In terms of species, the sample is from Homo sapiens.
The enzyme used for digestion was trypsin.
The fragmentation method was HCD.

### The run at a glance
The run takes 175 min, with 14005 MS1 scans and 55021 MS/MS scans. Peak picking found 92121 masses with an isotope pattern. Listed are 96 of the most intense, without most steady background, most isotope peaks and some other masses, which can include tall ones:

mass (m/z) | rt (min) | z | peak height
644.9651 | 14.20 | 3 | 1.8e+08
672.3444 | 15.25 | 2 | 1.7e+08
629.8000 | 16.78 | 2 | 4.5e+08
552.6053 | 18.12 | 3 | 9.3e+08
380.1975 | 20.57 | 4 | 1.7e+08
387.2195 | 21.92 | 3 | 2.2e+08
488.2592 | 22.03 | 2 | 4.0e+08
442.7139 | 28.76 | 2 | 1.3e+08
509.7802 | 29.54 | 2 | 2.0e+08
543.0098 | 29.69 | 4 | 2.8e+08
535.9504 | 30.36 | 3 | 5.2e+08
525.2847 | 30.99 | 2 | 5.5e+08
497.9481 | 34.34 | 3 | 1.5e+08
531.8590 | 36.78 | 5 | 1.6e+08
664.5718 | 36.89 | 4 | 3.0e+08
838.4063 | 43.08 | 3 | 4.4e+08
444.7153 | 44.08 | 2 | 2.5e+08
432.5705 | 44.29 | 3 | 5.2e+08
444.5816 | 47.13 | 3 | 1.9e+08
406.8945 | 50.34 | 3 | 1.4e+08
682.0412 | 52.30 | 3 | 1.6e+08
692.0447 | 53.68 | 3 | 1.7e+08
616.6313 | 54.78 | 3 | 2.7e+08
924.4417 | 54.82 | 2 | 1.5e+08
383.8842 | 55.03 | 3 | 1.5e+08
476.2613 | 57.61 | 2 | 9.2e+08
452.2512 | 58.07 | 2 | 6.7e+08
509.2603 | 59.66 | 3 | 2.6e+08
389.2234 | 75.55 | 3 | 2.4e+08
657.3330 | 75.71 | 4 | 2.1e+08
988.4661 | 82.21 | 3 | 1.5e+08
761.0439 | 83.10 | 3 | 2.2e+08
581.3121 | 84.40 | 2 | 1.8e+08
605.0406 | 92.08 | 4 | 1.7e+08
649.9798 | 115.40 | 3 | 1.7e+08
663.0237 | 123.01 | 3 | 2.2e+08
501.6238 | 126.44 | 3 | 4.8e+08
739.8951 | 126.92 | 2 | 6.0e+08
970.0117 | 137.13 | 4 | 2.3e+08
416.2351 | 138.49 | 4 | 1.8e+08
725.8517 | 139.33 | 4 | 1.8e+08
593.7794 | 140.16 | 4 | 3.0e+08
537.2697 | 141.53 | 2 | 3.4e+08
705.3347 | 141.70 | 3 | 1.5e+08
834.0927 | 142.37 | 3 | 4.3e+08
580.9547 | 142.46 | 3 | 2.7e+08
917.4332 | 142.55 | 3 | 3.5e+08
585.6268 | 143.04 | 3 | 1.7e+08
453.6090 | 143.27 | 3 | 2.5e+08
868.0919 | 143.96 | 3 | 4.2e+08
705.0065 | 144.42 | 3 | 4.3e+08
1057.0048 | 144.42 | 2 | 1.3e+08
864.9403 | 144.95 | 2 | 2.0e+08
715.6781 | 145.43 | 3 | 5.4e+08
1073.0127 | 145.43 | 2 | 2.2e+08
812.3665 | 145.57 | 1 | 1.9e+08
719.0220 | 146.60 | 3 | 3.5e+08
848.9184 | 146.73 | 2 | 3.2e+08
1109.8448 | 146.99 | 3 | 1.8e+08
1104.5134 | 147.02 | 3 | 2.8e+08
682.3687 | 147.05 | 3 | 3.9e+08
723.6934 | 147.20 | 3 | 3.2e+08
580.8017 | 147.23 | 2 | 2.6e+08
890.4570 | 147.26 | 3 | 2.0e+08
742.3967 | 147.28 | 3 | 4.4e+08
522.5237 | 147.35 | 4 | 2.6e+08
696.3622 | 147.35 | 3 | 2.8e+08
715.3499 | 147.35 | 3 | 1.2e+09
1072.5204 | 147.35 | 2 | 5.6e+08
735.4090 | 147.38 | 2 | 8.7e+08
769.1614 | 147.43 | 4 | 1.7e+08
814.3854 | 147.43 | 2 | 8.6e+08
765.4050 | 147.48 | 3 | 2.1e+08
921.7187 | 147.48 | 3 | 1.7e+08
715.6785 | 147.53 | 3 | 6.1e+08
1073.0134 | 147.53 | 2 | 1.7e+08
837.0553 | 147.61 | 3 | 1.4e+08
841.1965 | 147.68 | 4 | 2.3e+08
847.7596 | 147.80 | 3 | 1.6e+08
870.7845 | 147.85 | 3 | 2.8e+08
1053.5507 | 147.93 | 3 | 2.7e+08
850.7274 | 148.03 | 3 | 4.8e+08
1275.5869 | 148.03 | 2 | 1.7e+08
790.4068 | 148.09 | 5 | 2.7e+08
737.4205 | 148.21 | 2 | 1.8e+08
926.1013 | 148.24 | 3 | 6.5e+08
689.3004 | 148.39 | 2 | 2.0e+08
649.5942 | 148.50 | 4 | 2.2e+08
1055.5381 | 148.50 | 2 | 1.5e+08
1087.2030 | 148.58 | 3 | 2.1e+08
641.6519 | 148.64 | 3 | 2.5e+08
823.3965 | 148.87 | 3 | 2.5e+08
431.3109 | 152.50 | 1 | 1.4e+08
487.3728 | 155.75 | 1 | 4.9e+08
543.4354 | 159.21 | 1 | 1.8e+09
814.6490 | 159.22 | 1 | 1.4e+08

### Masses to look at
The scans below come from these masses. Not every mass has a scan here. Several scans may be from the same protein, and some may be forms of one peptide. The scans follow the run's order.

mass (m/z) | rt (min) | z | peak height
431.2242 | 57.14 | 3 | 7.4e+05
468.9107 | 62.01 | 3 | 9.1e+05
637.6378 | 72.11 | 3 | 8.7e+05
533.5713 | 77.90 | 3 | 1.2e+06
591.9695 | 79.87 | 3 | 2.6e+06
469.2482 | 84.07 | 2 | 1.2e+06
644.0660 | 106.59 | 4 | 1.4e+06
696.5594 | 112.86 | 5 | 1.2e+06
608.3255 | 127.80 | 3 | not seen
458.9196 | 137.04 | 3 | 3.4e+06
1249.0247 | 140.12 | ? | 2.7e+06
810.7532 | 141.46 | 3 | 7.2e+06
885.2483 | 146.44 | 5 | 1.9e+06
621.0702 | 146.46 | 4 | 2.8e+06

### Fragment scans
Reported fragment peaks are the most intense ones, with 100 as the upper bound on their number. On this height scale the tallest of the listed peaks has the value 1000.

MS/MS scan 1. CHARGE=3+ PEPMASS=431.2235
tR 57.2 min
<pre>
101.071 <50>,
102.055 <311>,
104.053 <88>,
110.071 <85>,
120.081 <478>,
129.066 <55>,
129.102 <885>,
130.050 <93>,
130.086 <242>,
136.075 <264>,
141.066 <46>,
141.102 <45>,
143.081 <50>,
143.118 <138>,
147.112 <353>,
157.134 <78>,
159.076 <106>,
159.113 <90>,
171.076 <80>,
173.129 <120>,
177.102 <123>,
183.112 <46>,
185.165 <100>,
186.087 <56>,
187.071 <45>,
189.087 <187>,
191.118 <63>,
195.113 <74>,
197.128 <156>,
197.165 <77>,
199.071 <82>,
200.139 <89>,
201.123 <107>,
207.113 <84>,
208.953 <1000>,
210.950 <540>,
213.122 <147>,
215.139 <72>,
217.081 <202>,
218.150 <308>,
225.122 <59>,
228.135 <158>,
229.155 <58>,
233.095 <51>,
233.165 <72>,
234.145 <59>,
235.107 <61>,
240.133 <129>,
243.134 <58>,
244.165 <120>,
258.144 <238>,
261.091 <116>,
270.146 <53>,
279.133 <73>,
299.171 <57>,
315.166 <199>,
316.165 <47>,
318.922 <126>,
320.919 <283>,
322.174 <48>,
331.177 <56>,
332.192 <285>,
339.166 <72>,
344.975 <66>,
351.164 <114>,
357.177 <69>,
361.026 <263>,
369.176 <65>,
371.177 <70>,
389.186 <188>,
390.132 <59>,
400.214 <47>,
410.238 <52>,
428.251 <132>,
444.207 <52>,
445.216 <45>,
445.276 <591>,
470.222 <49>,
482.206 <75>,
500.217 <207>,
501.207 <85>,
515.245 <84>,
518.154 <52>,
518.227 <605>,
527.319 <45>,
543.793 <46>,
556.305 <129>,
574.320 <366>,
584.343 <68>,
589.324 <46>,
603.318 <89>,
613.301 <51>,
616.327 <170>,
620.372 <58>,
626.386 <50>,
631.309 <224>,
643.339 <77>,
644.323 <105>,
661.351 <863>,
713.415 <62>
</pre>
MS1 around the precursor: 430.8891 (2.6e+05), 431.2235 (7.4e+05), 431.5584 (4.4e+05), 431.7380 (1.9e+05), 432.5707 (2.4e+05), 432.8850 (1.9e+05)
First choice: KEMEISELNAK
Assignment confidence: 99%
Not ruled out: none in contention
Source protein: Coiled-coil domain-containing protein 152 (CCDC152, Q4G0S7)
Ions assigned:
102.055,E immonium
104.053,M immonium
129.102,y1-18
130.086,y1-17
147.112,y1
200.139,y2-18
201.123,y2-17
218.150,y2
240.133,b2-18
258.144,b2
299.171,internal-LNA
315.166,y3-17
322.174,y6-18^2
331.177,y6^2
332.192,y3
339.166,internal-ELN-18
351.164,b6-17^2
357.177,internal-ELN
371.177,b3-18
389.186,b3
390.132,internal-EME
428.251,y4-17
444.207,internal-SELN
445.276,y4
500.217,b4-18
518.227,b4
556.305,y5-18
574.320,y5
603.318,a5
613.301,b5-18
631.309,b5
643.339,y6-18
644.323,y6-17
661.351,y6

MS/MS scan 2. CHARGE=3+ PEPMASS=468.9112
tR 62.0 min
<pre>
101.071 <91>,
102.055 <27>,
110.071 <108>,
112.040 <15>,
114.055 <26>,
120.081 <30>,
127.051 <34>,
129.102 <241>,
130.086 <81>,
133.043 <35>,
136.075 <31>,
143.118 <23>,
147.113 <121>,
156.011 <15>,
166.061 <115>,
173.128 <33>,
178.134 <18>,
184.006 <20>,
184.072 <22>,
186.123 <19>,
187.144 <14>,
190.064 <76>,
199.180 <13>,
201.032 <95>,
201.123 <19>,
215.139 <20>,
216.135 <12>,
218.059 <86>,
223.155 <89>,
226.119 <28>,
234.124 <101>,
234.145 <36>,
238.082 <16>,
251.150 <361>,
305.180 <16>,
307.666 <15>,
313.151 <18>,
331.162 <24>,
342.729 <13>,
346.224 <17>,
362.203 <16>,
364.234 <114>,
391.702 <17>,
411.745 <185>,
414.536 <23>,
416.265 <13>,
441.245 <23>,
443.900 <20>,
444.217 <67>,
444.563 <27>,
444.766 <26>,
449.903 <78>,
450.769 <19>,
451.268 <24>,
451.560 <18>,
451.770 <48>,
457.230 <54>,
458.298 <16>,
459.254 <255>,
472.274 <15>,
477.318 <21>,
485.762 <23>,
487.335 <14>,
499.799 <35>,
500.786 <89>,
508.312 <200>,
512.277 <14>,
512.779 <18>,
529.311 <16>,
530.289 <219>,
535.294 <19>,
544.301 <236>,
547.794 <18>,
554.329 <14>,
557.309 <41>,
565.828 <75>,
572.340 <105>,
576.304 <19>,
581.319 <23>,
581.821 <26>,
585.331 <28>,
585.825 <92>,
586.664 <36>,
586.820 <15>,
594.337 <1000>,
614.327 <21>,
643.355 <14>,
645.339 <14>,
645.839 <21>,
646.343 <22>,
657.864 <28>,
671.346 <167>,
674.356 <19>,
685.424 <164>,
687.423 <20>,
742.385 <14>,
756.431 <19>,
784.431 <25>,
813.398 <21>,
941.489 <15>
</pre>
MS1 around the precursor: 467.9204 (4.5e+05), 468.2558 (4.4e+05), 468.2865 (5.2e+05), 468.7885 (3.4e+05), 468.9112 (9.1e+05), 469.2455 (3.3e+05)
First choice: GC[Carbamidomethyl]GDLC[Carbamidomethyl]RVLRAK
Assignment confidence: 99%
Not ruled out: none in contention
Source protein: Ribonuclease inhibitor (RNH1, P13489)
Ions assigned:
129.102,y1-18
130.086,y1-17
133.043,C(cam) immonium
147.113,y1
190.064,a2
201.123,y2-17
218.059,b2
449.903,y11^3
451.770,y7^2
487.335,y4
499.799,y8-17^2
508.312,y8^2
557.309,y9-17^2
565.828,y9^2
585.331,y10-18^2
585.825,y10-17^2
594.337,y10^2
674.356,y11^2

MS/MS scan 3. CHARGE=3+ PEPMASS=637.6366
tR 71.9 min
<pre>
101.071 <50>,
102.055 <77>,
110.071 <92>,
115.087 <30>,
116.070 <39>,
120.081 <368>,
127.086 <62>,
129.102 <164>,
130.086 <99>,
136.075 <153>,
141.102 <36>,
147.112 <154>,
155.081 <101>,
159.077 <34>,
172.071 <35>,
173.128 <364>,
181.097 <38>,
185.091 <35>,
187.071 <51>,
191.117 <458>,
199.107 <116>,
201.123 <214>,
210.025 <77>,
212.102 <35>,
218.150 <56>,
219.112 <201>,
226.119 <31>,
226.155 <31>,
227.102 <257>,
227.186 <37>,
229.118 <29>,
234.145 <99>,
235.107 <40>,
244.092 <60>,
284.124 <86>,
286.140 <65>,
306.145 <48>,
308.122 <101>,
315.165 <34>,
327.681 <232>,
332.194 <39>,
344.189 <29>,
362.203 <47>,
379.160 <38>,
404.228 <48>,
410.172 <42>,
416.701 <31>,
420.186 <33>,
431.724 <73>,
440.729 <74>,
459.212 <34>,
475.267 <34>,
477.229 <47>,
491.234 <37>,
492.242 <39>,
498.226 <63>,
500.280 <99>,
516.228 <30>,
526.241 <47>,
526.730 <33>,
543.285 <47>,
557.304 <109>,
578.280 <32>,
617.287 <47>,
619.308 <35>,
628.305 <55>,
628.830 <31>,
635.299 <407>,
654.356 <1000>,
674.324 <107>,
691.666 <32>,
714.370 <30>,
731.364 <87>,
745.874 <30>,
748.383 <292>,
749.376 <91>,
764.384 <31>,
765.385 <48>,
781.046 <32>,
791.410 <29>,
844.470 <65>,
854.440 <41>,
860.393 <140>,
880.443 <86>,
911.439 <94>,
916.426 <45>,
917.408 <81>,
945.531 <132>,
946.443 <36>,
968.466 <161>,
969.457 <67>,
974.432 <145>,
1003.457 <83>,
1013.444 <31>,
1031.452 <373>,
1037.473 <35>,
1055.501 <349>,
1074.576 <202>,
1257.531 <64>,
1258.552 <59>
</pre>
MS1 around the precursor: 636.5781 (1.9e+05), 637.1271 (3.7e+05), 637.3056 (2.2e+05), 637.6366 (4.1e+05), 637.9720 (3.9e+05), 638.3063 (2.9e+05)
First choice: DLRSAMGEGGGPEPGPANAK
Assignment confidence: 99%
Not ruled out: none in contention
Source protein: Amyloid beta precursor protein binding family B member 1 (APBB1, O00213)
Ions assigned:
102.055,E immonium
129.102,y1-18
130.086,y1-17
147.112,y1
172.071,internal-GGG
201.123,a2
212.102,internal-GGP
218.150,y2
226.119,internal-GPA
229.118,b2
244.092,internal-GEG
284.124,internal-GPE
315.165,y3-17
327.681,y7^2
332.194,y3
431.724,y9-18^2
440.729,y9^2
459.212,b9^2
500.280,y5
516.228,b11^2
543.285,b5
557.304,y6
654.356,y7
674.324,b6
765.385,y8-18
860.393,b8
880.443,y9
917.408,b9
946.443,a10
974.432,b10
1003.457,a11
1013.444,b11-18
1031.452,b11
1257.531,b13

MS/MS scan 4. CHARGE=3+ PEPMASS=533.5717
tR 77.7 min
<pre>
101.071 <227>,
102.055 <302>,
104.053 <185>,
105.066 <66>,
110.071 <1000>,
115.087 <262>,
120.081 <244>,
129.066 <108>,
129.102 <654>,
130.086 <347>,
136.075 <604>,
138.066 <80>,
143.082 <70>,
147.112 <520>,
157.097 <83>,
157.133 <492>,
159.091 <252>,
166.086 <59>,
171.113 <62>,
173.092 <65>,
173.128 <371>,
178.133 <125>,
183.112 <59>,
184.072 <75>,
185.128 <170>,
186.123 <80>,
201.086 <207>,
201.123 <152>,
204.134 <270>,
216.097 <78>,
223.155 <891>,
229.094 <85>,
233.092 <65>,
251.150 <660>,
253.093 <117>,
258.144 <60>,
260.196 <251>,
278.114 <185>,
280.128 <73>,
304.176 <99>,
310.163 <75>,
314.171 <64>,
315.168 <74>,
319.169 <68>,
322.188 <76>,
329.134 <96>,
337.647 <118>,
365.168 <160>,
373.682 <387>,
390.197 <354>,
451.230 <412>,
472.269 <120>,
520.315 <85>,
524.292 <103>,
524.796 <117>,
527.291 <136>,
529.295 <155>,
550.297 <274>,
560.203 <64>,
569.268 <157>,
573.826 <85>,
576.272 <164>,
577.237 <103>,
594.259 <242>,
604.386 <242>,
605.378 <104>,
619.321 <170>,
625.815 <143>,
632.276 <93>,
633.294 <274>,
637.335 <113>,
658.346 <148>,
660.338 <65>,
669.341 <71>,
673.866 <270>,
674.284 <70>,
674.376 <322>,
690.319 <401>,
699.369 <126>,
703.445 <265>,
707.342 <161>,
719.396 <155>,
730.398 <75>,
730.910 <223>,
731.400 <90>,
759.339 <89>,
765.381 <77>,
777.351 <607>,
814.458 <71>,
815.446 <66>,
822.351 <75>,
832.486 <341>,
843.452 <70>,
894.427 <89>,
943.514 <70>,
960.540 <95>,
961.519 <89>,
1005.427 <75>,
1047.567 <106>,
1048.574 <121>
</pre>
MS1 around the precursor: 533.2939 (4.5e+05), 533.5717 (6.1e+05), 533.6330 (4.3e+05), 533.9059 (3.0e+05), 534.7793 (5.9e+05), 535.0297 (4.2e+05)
First choice: NNLHDPMSGGWGEGK
Assignment confidence: 99%
Not ruled out: none in contention
Source protein: Amyloid beta precursor protein binding family B member 1 (APBB1, O00213)
Ions assigned:
102.055,E immonium
104.053,M immonium
110.071,H immonium
129.102,y1-18
130.086,y1-17
147.112,y1
159.091,W immonium
186.123,y2-18
204.134,y2
229.094,b2
280.128,y5-17^2
315.168,y3-18
337.647,b6-17^2
390.197,y4
576.272,y5
577.237,b5-17
594.259,b5
633.294,y6
674.284,b6-17
690.319,y7
759.339,y8-18
777.351,y8
822.351,b7
1005.427,y10
Apparently also in the isolation window: HIAEVSQEVTRSLK/3 at m/z 532.96, with b2 251.150, y2 260.196, b3 322.188, b4 451.230, b5 550.297, y6 703.445, b7 765.381, y7 832.486, b8 894.427, y8 960.540

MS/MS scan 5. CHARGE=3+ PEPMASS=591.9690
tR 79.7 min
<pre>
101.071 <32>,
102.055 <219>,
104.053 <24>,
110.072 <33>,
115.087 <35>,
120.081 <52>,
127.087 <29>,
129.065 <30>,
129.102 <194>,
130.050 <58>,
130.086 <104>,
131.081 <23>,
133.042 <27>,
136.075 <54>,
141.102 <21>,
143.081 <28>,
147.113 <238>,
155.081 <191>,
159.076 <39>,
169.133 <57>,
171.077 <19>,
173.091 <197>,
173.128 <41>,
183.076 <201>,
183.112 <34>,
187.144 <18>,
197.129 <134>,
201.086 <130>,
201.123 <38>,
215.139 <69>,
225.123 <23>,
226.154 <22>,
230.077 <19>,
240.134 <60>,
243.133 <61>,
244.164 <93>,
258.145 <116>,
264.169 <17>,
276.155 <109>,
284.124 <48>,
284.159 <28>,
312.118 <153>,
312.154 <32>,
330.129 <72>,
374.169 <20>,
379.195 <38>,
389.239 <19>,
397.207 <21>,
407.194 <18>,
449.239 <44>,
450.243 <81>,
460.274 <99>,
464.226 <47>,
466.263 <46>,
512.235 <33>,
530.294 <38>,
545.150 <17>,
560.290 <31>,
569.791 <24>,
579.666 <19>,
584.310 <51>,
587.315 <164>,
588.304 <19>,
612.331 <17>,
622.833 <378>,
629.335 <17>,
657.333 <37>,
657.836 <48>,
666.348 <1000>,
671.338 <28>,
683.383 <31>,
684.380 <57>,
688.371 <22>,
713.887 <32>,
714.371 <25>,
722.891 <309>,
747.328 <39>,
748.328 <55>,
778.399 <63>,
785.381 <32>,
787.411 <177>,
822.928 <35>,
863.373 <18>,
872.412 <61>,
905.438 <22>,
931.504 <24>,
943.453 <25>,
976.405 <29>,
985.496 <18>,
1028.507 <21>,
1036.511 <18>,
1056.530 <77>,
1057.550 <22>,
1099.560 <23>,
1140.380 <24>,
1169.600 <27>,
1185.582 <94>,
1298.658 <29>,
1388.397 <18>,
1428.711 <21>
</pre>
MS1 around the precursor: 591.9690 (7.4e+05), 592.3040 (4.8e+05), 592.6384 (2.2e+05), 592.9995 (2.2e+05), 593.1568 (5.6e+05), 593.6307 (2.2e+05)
First choice: EAELSANQSRIDALEK
Assignment confidence: 99%
Not ruled out: none in contention
Source protein: Spectrin alpha chain, non-erythrocytic 1 (SPTAN1, Q13813)
Ions assigned:
101.071,Q immonium
102.055,a1
129.102,y1-18
130.086,y1-17
131.081,internal-SA-28
147.113,y1
159.076,internal-SA
173.091,a2
173.128,internal-LS-28
183.076,b2-18
183.112,internal-LS-18
201.086,b2
201.123,internal-LS
215.139,internal-EL-28
225.123,internal-EL-18
243.133,internal-EL
258.145,y2-18
276.155,y2
312.118,b3-18
330.129,b3
389.239,y3
460.274,y4
466.263,y8^2
512.235,b5-18
530.294,y9^2
587.315,y10^2
622.833,y11^2
657.836,y12-17^2
666.348,y12^2
713.887,y13-18^2
714.371,y13-17^2
722.891,y13^2
778.399,y14-18^2
787.411,y14^2
822.928,y15^2

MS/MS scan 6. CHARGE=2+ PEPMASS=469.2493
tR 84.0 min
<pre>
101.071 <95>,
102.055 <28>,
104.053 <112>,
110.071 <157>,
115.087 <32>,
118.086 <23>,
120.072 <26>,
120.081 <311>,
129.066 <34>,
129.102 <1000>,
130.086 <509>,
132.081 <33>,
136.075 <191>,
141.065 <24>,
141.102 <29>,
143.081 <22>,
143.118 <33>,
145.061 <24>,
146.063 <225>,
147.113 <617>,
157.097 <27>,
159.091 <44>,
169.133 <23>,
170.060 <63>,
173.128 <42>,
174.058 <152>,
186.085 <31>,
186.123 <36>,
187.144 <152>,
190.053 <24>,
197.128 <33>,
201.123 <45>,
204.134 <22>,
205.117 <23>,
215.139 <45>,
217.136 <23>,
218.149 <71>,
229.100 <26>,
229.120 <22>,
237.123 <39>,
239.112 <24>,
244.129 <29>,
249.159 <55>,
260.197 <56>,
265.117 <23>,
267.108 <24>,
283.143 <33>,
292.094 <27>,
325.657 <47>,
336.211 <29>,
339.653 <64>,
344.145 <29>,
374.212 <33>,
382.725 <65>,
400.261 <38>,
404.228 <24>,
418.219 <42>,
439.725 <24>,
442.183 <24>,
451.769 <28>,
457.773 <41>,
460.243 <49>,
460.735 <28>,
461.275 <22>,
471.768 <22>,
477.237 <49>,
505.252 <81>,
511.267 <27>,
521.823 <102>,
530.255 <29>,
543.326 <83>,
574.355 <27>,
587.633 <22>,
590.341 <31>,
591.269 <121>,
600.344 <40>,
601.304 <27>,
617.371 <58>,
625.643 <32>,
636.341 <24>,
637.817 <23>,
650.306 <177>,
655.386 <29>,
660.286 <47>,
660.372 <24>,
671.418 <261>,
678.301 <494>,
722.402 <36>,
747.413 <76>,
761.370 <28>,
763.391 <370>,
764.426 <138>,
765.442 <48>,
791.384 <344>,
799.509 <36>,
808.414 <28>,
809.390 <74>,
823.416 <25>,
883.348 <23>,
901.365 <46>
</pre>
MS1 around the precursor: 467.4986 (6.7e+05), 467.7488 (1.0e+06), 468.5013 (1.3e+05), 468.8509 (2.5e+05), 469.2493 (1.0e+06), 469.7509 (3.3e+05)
First choice: [Acetyl]-MFRNSLK
Assignment confidence: 99%
Not ruled out: none in contention
Source protein: Protein TANC2 (TANC2, Q9HCD6)
Ions assigned:
104.053,M immonium
120.081,F immonium
129.102,y1-18
130.086,y1-17
146.063,a1
147.113,y1
173.128,internal-SL-28
174.058,b1
201.123,internal-SL
260.197,y2
339.653,b5^2
374.212,y6-17^2
382.725,y6^2
418.219,internal-FRN
460.243,prec-18^2
460.735,prec-17^2
461.275,y4
505.252,internal-FRNS
591.269,b4
600.344,y5-17
617.371,y5
650.306,a5
660.286,b5-18
678.301,b5
747.413,y6-17
763.391,a6
791.384,b6

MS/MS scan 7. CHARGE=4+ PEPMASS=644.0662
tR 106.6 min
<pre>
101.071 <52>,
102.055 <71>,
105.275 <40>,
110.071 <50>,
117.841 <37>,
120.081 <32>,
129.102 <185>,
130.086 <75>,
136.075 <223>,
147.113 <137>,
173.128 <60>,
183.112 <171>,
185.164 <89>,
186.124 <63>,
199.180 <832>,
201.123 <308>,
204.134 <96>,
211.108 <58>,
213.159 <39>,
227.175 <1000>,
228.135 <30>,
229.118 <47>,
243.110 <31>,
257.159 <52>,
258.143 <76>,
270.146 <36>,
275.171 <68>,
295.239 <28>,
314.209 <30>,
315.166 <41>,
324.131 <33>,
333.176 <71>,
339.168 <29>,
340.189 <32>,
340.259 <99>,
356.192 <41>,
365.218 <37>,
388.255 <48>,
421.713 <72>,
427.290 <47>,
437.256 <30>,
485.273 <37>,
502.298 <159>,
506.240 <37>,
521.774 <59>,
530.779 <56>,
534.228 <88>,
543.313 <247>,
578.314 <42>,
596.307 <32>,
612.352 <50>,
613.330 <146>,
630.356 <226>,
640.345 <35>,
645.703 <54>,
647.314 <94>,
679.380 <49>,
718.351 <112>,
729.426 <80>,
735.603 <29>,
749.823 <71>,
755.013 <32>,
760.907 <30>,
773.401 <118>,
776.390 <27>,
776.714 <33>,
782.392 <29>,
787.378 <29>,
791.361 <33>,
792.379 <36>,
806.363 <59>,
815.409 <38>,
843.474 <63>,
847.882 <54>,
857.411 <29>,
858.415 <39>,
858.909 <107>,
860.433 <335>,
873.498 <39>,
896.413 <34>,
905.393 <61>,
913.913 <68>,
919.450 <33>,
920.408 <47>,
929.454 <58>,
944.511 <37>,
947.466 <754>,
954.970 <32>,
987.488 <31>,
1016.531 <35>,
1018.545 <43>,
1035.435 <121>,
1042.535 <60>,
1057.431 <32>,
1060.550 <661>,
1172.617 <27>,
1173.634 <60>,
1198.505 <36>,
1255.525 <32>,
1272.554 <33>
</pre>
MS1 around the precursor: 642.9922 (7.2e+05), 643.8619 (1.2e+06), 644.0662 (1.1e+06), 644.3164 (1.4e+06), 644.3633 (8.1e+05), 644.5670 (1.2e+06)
First choice: EVEGHLASDDYGKDLTNVQNLQK
Assignment confidence: 99%
Not ruled out: none in contention
Source protein: Spectrin alpha chain, non-erythrocytic 1 (SPTAN1, Q13813)
Ions assigned:
101.071,Q immonium
102.055,a1
110.071,H immonium
129.102,y1-18
130.086,y1-17
136.075,Y immonium
147.113,y1
201.123,a2
211.108,b2-18
229.118,b2
257.159,y2-18
258.143,y2-17
275.171,y2
315.166,internal-TNV
324.131,internal-EGH
356.192,internal-QNL
365.218,y6^2
388.255,y3
485.273,y4-17
502.298,y4
534.228,b5-18
613.330,y5-17
630.356,y5
647.314,b6-18
679.380,y12^2
718.351,b7-18
729.426,y6
749.823,b14-18^2
760.907,y13^2
782.392,y21^3
806.363,b15-18^2
815.409,y22^3
843.474,y7
858.415,prec^3
913.913,b17-18^2
919.450,y16^2
920.408,b9-18
944.511,y8
954.970,y17^2
1035.435,b10-18
1172.617,y10
1198.505,b11-18
1255.525,b12-18

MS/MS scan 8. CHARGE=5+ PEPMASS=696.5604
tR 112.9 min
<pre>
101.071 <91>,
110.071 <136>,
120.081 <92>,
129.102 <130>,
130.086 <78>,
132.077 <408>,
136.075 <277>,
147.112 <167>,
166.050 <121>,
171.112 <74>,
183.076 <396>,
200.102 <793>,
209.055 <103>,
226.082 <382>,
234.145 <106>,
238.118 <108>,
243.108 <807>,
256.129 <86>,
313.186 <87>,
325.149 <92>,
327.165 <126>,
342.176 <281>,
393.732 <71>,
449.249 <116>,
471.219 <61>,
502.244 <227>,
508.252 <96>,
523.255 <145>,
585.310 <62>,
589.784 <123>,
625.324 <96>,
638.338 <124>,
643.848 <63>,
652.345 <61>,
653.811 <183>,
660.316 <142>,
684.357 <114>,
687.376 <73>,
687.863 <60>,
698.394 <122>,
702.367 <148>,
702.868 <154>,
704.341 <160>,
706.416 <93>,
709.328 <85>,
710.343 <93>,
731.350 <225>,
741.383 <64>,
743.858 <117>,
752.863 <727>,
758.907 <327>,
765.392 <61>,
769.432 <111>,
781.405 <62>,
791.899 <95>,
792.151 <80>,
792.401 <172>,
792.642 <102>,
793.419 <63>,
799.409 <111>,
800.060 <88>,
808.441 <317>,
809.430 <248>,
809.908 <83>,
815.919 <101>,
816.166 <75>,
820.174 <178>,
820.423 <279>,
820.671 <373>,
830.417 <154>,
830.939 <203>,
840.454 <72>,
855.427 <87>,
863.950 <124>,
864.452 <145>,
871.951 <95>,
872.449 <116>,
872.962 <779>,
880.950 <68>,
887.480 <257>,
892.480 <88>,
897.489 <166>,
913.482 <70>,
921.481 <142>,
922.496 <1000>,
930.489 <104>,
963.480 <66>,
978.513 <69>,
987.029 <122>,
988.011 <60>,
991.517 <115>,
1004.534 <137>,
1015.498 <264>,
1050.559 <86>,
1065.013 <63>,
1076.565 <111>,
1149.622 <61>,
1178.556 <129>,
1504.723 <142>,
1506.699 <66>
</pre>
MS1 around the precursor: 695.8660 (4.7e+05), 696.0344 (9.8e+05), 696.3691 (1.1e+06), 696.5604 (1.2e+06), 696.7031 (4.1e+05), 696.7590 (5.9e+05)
First choice: AQIVRSNQPSPAVHSSTVIPTGAYGQVAHSMASK isolated at M+2
Assignment confidence: 99%
Not ruled out: none in contention
Source protein: Protein TANC2 (TANC2, Q9HCD6)
Ions assigned:
101.071,Q immonium
110.071,H immonium
129.102,y1-18
130.086,y1-17
136.075,Y immonium
147.112,y1
183.076,b2-17
200.102,b2
234.145,y2
238.118,internal-SPA-18
256.129,internal-SPA
313.186,b3
327.165,internal-PTGA
449.249,b8^2
502.244,y15^3
508.252,y10^2
523.255,y5
589.784,y11^2
653.811,y13^2
660.316,y6
704.341,y14^2
710.343,y21^3
731.350,y7
743.858,y15-18^2
752.863,y15^2
769.432,b7
799.409,y24^3
830.417,y8
871.951,b17-18^2
872.449,b17-17^2
880.950,b17^2
897.489,b8
921.481,b18-18^2
930.489,b18^2
978.513,b19-17^2
987.029,b19^2
1015.498,y10
1065.013,y21^2
1178.556,y11
1504.723,y15

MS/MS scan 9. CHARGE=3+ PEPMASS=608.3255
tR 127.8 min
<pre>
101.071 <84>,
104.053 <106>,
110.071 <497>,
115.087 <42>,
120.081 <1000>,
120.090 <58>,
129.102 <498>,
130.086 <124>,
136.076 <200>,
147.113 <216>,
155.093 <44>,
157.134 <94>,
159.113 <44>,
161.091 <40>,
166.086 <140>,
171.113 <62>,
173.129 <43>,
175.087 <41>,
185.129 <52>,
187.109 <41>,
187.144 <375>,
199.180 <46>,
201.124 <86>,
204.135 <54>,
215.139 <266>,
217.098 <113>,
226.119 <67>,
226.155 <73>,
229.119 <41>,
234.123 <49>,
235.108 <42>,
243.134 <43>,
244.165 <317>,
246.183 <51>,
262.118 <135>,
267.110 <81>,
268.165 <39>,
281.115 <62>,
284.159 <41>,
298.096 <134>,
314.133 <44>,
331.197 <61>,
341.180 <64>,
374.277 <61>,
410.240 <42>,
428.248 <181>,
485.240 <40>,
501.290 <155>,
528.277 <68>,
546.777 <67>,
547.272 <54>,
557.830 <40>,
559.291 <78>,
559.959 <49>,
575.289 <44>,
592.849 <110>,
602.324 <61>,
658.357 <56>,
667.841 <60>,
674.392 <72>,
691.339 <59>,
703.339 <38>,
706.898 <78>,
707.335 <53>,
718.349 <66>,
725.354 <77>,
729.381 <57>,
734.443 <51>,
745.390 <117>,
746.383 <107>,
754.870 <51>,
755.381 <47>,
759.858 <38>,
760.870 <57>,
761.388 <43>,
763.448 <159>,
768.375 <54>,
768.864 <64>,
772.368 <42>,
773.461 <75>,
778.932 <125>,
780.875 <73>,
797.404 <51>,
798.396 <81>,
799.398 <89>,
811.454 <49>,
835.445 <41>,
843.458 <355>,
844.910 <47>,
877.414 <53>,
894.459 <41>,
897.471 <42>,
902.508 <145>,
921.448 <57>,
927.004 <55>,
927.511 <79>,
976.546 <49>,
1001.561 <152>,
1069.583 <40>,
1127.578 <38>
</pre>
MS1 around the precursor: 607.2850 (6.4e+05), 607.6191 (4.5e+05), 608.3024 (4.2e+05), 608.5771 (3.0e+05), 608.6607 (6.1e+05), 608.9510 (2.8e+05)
First choice: HEGLERDLAALEDKVK
Assignment confidence: 90%
Not ruled out: none in contention
Source protein: Spectrin alpha chain, non-erythrocytic 1 (SPTAN1, Q13813)
Ions assigned:
110.071,H immonium
129.102,y1-18
130.086,y1-17
147.113,y1
246.183,y2
267.110,b2
374.277,y3
428.248,y8-18^2
546.777,b10^2
602.324,prec-18^3
667.841,b12^2
725.354,b13^2
778.932,y14^2
843.458,y15^2

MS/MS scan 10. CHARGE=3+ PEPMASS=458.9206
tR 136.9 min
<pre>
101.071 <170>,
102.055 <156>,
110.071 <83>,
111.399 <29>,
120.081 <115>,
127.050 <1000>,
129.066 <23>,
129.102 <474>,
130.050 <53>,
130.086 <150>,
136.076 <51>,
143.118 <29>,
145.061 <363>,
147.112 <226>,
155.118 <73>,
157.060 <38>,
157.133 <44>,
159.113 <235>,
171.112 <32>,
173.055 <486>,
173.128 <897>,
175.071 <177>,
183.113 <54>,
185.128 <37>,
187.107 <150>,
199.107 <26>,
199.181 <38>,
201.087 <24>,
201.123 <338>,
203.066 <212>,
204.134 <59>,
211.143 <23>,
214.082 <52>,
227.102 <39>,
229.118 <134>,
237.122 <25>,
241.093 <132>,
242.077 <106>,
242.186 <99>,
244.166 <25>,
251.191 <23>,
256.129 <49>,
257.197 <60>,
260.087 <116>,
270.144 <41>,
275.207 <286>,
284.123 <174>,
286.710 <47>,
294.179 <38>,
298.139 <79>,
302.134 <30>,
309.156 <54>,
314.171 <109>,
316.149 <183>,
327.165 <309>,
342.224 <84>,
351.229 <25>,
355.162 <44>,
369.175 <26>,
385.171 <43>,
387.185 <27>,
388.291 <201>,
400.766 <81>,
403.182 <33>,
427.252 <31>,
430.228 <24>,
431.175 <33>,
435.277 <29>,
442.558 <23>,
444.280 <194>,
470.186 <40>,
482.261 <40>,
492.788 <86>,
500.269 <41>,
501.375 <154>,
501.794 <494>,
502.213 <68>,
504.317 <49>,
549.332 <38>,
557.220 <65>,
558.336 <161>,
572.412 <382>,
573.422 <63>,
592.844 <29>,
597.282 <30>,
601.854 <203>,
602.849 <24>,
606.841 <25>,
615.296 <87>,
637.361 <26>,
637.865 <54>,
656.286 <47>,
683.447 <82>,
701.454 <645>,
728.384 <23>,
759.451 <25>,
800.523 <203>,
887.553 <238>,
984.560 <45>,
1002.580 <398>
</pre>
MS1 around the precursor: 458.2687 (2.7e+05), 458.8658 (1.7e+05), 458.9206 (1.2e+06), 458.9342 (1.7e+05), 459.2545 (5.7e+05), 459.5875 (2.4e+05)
First choice: GDSLDSVEALIKK
Assignment confidence: 50%
Not ruled out: GDSLDSVEALLKK (prob. 50%)
Source protein: Spectrin alpha chain, non-erythrocytic 1 (SPTAN1, Q13813)
Ions assigned, assuming the first:
102.055,E immonium
129.102,y1-18
130.086,y1-17
145.061,a2
147.112,y1
157.133,internal-AL-28
159.113,internal-SV-28
173.055,b2
173.128,internal-SL-28
175.071,internal-DS-28
183.113,internal-SL-18
185.128,internal-AL
187.107,internal-SV
201.087,internal-EA
201.123,internal-SL
203.066,internal-DS
229.118,internal-LD
242.077,b3-18
242.186,internal-IK
251.191,y4^2
257.197,y2-18
260.087,b3
275.207,y2
284.123,internal-DSV-18
286.710,y5^2
298.139,internal-DSL-18
302.134,internal-DSV
314.171,internal-EAL
316.149,internal-DSL
342.224,y6-18^2
351.229,y6^2
355.162,b4-18
387.185,internal-SVEA
388.291,y3
400.766,y7^2
403.182,internal-SLDS
427.252,internal-EALI
431.175,internal-DSLD
435.277,y8-18^2
444.280,y8^2
470.186,b5-18
492.788,y9-18^2
501.375,y4
501.794,y9^2
549.332,y10-18^2
557.220,b6-18
558.336,y10^2
572.412,y5
592.844,y11-18^2
601.854,y11^2
656.286,b7-18
683.447,y6-18
701.454,y6
800.523,y7
887.553,y8
1002.580,y9

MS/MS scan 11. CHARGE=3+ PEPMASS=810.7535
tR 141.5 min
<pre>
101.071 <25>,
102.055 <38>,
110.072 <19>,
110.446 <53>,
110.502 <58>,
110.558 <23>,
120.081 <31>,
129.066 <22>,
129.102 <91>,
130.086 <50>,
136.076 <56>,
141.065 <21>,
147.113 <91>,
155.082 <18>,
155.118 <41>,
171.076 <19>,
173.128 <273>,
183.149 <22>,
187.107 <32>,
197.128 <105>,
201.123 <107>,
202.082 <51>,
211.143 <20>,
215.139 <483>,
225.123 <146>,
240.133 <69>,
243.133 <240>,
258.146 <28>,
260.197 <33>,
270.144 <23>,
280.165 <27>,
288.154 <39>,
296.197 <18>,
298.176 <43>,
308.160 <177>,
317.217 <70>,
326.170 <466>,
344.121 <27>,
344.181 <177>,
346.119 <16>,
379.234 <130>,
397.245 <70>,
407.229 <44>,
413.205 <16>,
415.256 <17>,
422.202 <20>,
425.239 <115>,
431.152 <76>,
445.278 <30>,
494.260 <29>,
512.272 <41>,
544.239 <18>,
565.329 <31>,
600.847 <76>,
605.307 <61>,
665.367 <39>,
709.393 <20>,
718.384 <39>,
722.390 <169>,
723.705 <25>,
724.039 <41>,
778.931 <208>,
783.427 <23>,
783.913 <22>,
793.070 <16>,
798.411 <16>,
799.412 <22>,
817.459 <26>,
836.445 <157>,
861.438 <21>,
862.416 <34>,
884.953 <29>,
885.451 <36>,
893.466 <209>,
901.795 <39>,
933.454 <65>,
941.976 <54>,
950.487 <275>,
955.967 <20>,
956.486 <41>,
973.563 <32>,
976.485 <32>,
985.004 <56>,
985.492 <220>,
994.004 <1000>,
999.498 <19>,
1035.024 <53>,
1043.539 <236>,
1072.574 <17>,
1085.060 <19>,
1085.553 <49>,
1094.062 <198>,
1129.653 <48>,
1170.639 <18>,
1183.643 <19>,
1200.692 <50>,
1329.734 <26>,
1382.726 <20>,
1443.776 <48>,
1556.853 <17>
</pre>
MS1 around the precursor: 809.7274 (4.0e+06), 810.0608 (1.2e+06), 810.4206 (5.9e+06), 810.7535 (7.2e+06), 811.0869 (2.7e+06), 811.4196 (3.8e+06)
First choice: ELTVSNNDINEAGVRVLC[Carbamidomethyl]QGLK isolated at M+1
Assignment confidence: 99%
Not ruled out: none in contention
Source protein: Ribonuclease inhibitor (RNH1, P13489)
Ions assigned:
101.071,Q immonium
102.055,a1
129.066,internal-AG
129.102,y1-18
130.086,y1-17
147.113,y1
173.128,internal-TV-28
187.107,internal-VS
201.123,internal-TV
202.082,internal-SN
215.139,a2
225.123,b2-18
243.133,b2
260.197,y2
270.144,internal-TVS-18
288.154,internal-TVS
317.217,y3
326.170,b3-18
344.121,internal-NND
344.181,b3
346.119,internal-C[Carbamidomethyl]QG
425.239,b4-18
431.152,internal-SNND
445.278,y4
512.272,b5-18
565.329,y10^2
600.847,y11^2
605.307,y5
665.367,y12^2
718.384,y6
722.390,y13^2
778.931,y14^2
817.459,y7
836.445,y15^2
884.953,y16-17^2
885.451,y16-17^2 M+1
893.466,y16^2
941.976,y17-17^2
950.487,y17^2
973.563,y8
985.004,y18-18^2
985.492,y18-17^2
994.004,y18^2
1035.024,y19-17^2
1043.539,y19^2
1085.060,y20-18^2
1085.553,y20-17^2
1094.062,y20^2
1129.653,y10
1200.692,y11
1329.734,y12
1443.776,y13
1556.853,y14

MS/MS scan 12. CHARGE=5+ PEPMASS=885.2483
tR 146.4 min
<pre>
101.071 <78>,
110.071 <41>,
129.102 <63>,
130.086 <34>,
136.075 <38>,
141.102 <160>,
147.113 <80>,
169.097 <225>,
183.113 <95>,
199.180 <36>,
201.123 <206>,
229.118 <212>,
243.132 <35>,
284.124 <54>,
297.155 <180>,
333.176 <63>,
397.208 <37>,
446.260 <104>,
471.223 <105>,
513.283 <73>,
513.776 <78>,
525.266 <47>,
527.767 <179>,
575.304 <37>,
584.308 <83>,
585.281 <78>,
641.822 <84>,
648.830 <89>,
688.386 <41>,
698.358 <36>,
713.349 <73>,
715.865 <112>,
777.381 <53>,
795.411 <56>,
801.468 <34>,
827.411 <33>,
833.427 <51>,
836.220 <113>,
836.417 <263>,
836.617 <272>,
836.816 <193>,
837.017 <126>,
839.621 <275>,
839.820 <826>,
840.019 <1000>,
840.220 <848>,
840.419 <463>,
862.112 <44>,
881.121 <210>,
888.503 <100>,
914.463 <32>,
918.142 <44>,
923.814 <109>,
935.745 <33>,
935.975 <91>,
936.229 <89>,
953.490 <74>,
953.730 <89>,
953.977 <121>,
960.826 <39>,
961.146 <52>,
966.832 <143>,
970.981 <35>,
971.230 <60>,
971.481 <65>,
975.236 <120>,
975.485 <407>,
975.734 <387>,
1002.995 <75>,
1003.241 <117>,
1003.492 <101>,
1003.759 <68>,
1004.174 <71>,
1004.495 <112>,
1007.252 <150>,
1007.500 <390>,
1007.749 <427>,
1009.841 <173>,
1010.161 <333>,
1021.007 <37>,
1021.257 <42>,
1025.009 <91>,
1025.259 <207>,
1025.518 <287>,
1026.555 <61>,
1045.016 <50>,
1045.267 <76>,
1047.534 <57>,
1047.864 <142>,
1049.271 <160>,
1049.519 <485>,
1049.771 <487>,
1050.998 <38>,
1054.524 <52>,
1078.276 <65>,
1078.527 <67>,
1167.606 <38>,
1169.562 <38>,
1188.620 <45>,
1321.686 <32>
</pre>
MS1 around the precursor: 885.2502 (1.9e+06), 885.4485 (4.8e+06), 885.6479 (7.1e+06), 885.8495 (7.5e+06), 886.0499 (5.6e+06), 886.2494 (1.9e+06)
First choice: LDPAQSASRENLLEEQGSIALRQEQIDNQYHSLLELGEK
Assignment confidence: 99%
Not ruled out: none in contention
Source protein: a variant or close relative of Spectrin alpha chain, non-erythrocytic 1 (SPTAN1, Q13813)
Ions assigned:
101.071,Q immonium
110.071,H immonium
129.102,y1-18
130.086,y1-17
136.075,Y immonium
147.113,y1
201.123,a2
229.118,b2
333.176,y3
397.208,b4
446.260,y4
513.283,y9^2
525.266,b5
575.304,y5
585.281,b11^2
641.822,b12^2
688.386,y6
698.358,b13^2
715.865,y12^2
795.411,y20^3
801.468,y7
827.411,b15^2
839.621,y37^5
839.820,y37^5 M+1
840.019,y37^5 M+2
840.220,y37^5 M+3
862.112,y22^3
881.121,y23^3
888.503,y8
923.814,y24^3
966.832,y25^3
1009.841,y26^3
1047.534,y27^3
1047.864,y27^3 M+1
1169.562,b11
1188.620,y10

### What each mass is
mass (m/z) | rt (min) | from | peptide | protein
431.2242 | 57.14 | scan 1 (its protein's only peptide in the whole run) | KEMEISELNAK | CCDC152 (rests on one peptide)
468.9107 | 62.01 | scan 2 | GC[Carbamidomethyl]GDLC[Carbamidomethyl]RVLRAK | RNH1
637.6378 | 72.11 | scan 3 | DLRSAMGEGGGPEPGPANAK | APBB1
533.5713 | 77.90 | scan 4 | NNLHDPMSGGWGEGK | APBB1
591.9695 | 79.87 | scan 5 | EAELSANQSRIDALEK | SPTAN1
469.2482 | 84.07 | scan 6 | [Acetyl]-MFRNSLK | TANC2
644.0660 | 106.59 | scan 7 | EVEGHLASDDYGKDLTNVQNLQK | SPTAN1
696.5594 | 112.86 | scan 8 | AQIVRSNQPSPAVHSSTVIPTGAYGQVAHSMASK isolated at M+2 | TANC2
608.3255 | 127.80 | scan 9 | HEGLERDLAALEDKVK | SPTAN1
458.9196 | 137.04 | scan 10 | GDSLDSVEALIKK (I or L uncertain) | SPTAN1
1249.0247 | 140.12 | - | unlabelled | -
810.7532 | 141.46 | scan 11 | ELTVSNNDINEAGVRVLC[Carbamidomethyl]QGLK isolated at M+1 | RNH1
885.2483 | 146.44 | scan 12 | LDPAQSASRENLLEEQGSIALRQEQIDNQYHSLLELGEK | a variant or close relative of SPTAN1
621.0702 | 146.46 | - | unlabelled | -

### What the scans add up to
- Scans 2 and 11: 2 peptides of Ribonuclease inhibitor (RNH1, P13489). These scans cover residues 174-195 and 272-283 of its 461 residues.
- Scans 3 and 4: 2 peptides of Amyloid beta precursor protein binding family B member 1 (APBB1, O00213). These scans cover residues 49-68 and 406-420 of its 710 residues.
- Scans 5, 7, 9, 10 and 12: 5 peptides of Spectrin alpha chain, non-erythrocytic 1 (SPTAN1, Q13813) or of its close relatives.
- Scans 6 and 8: 2 peptides of Protein TANC2 (TANC2, Q9HCD6). These scans cover residues 1-7 and 1610-1643 of its 1990 residues.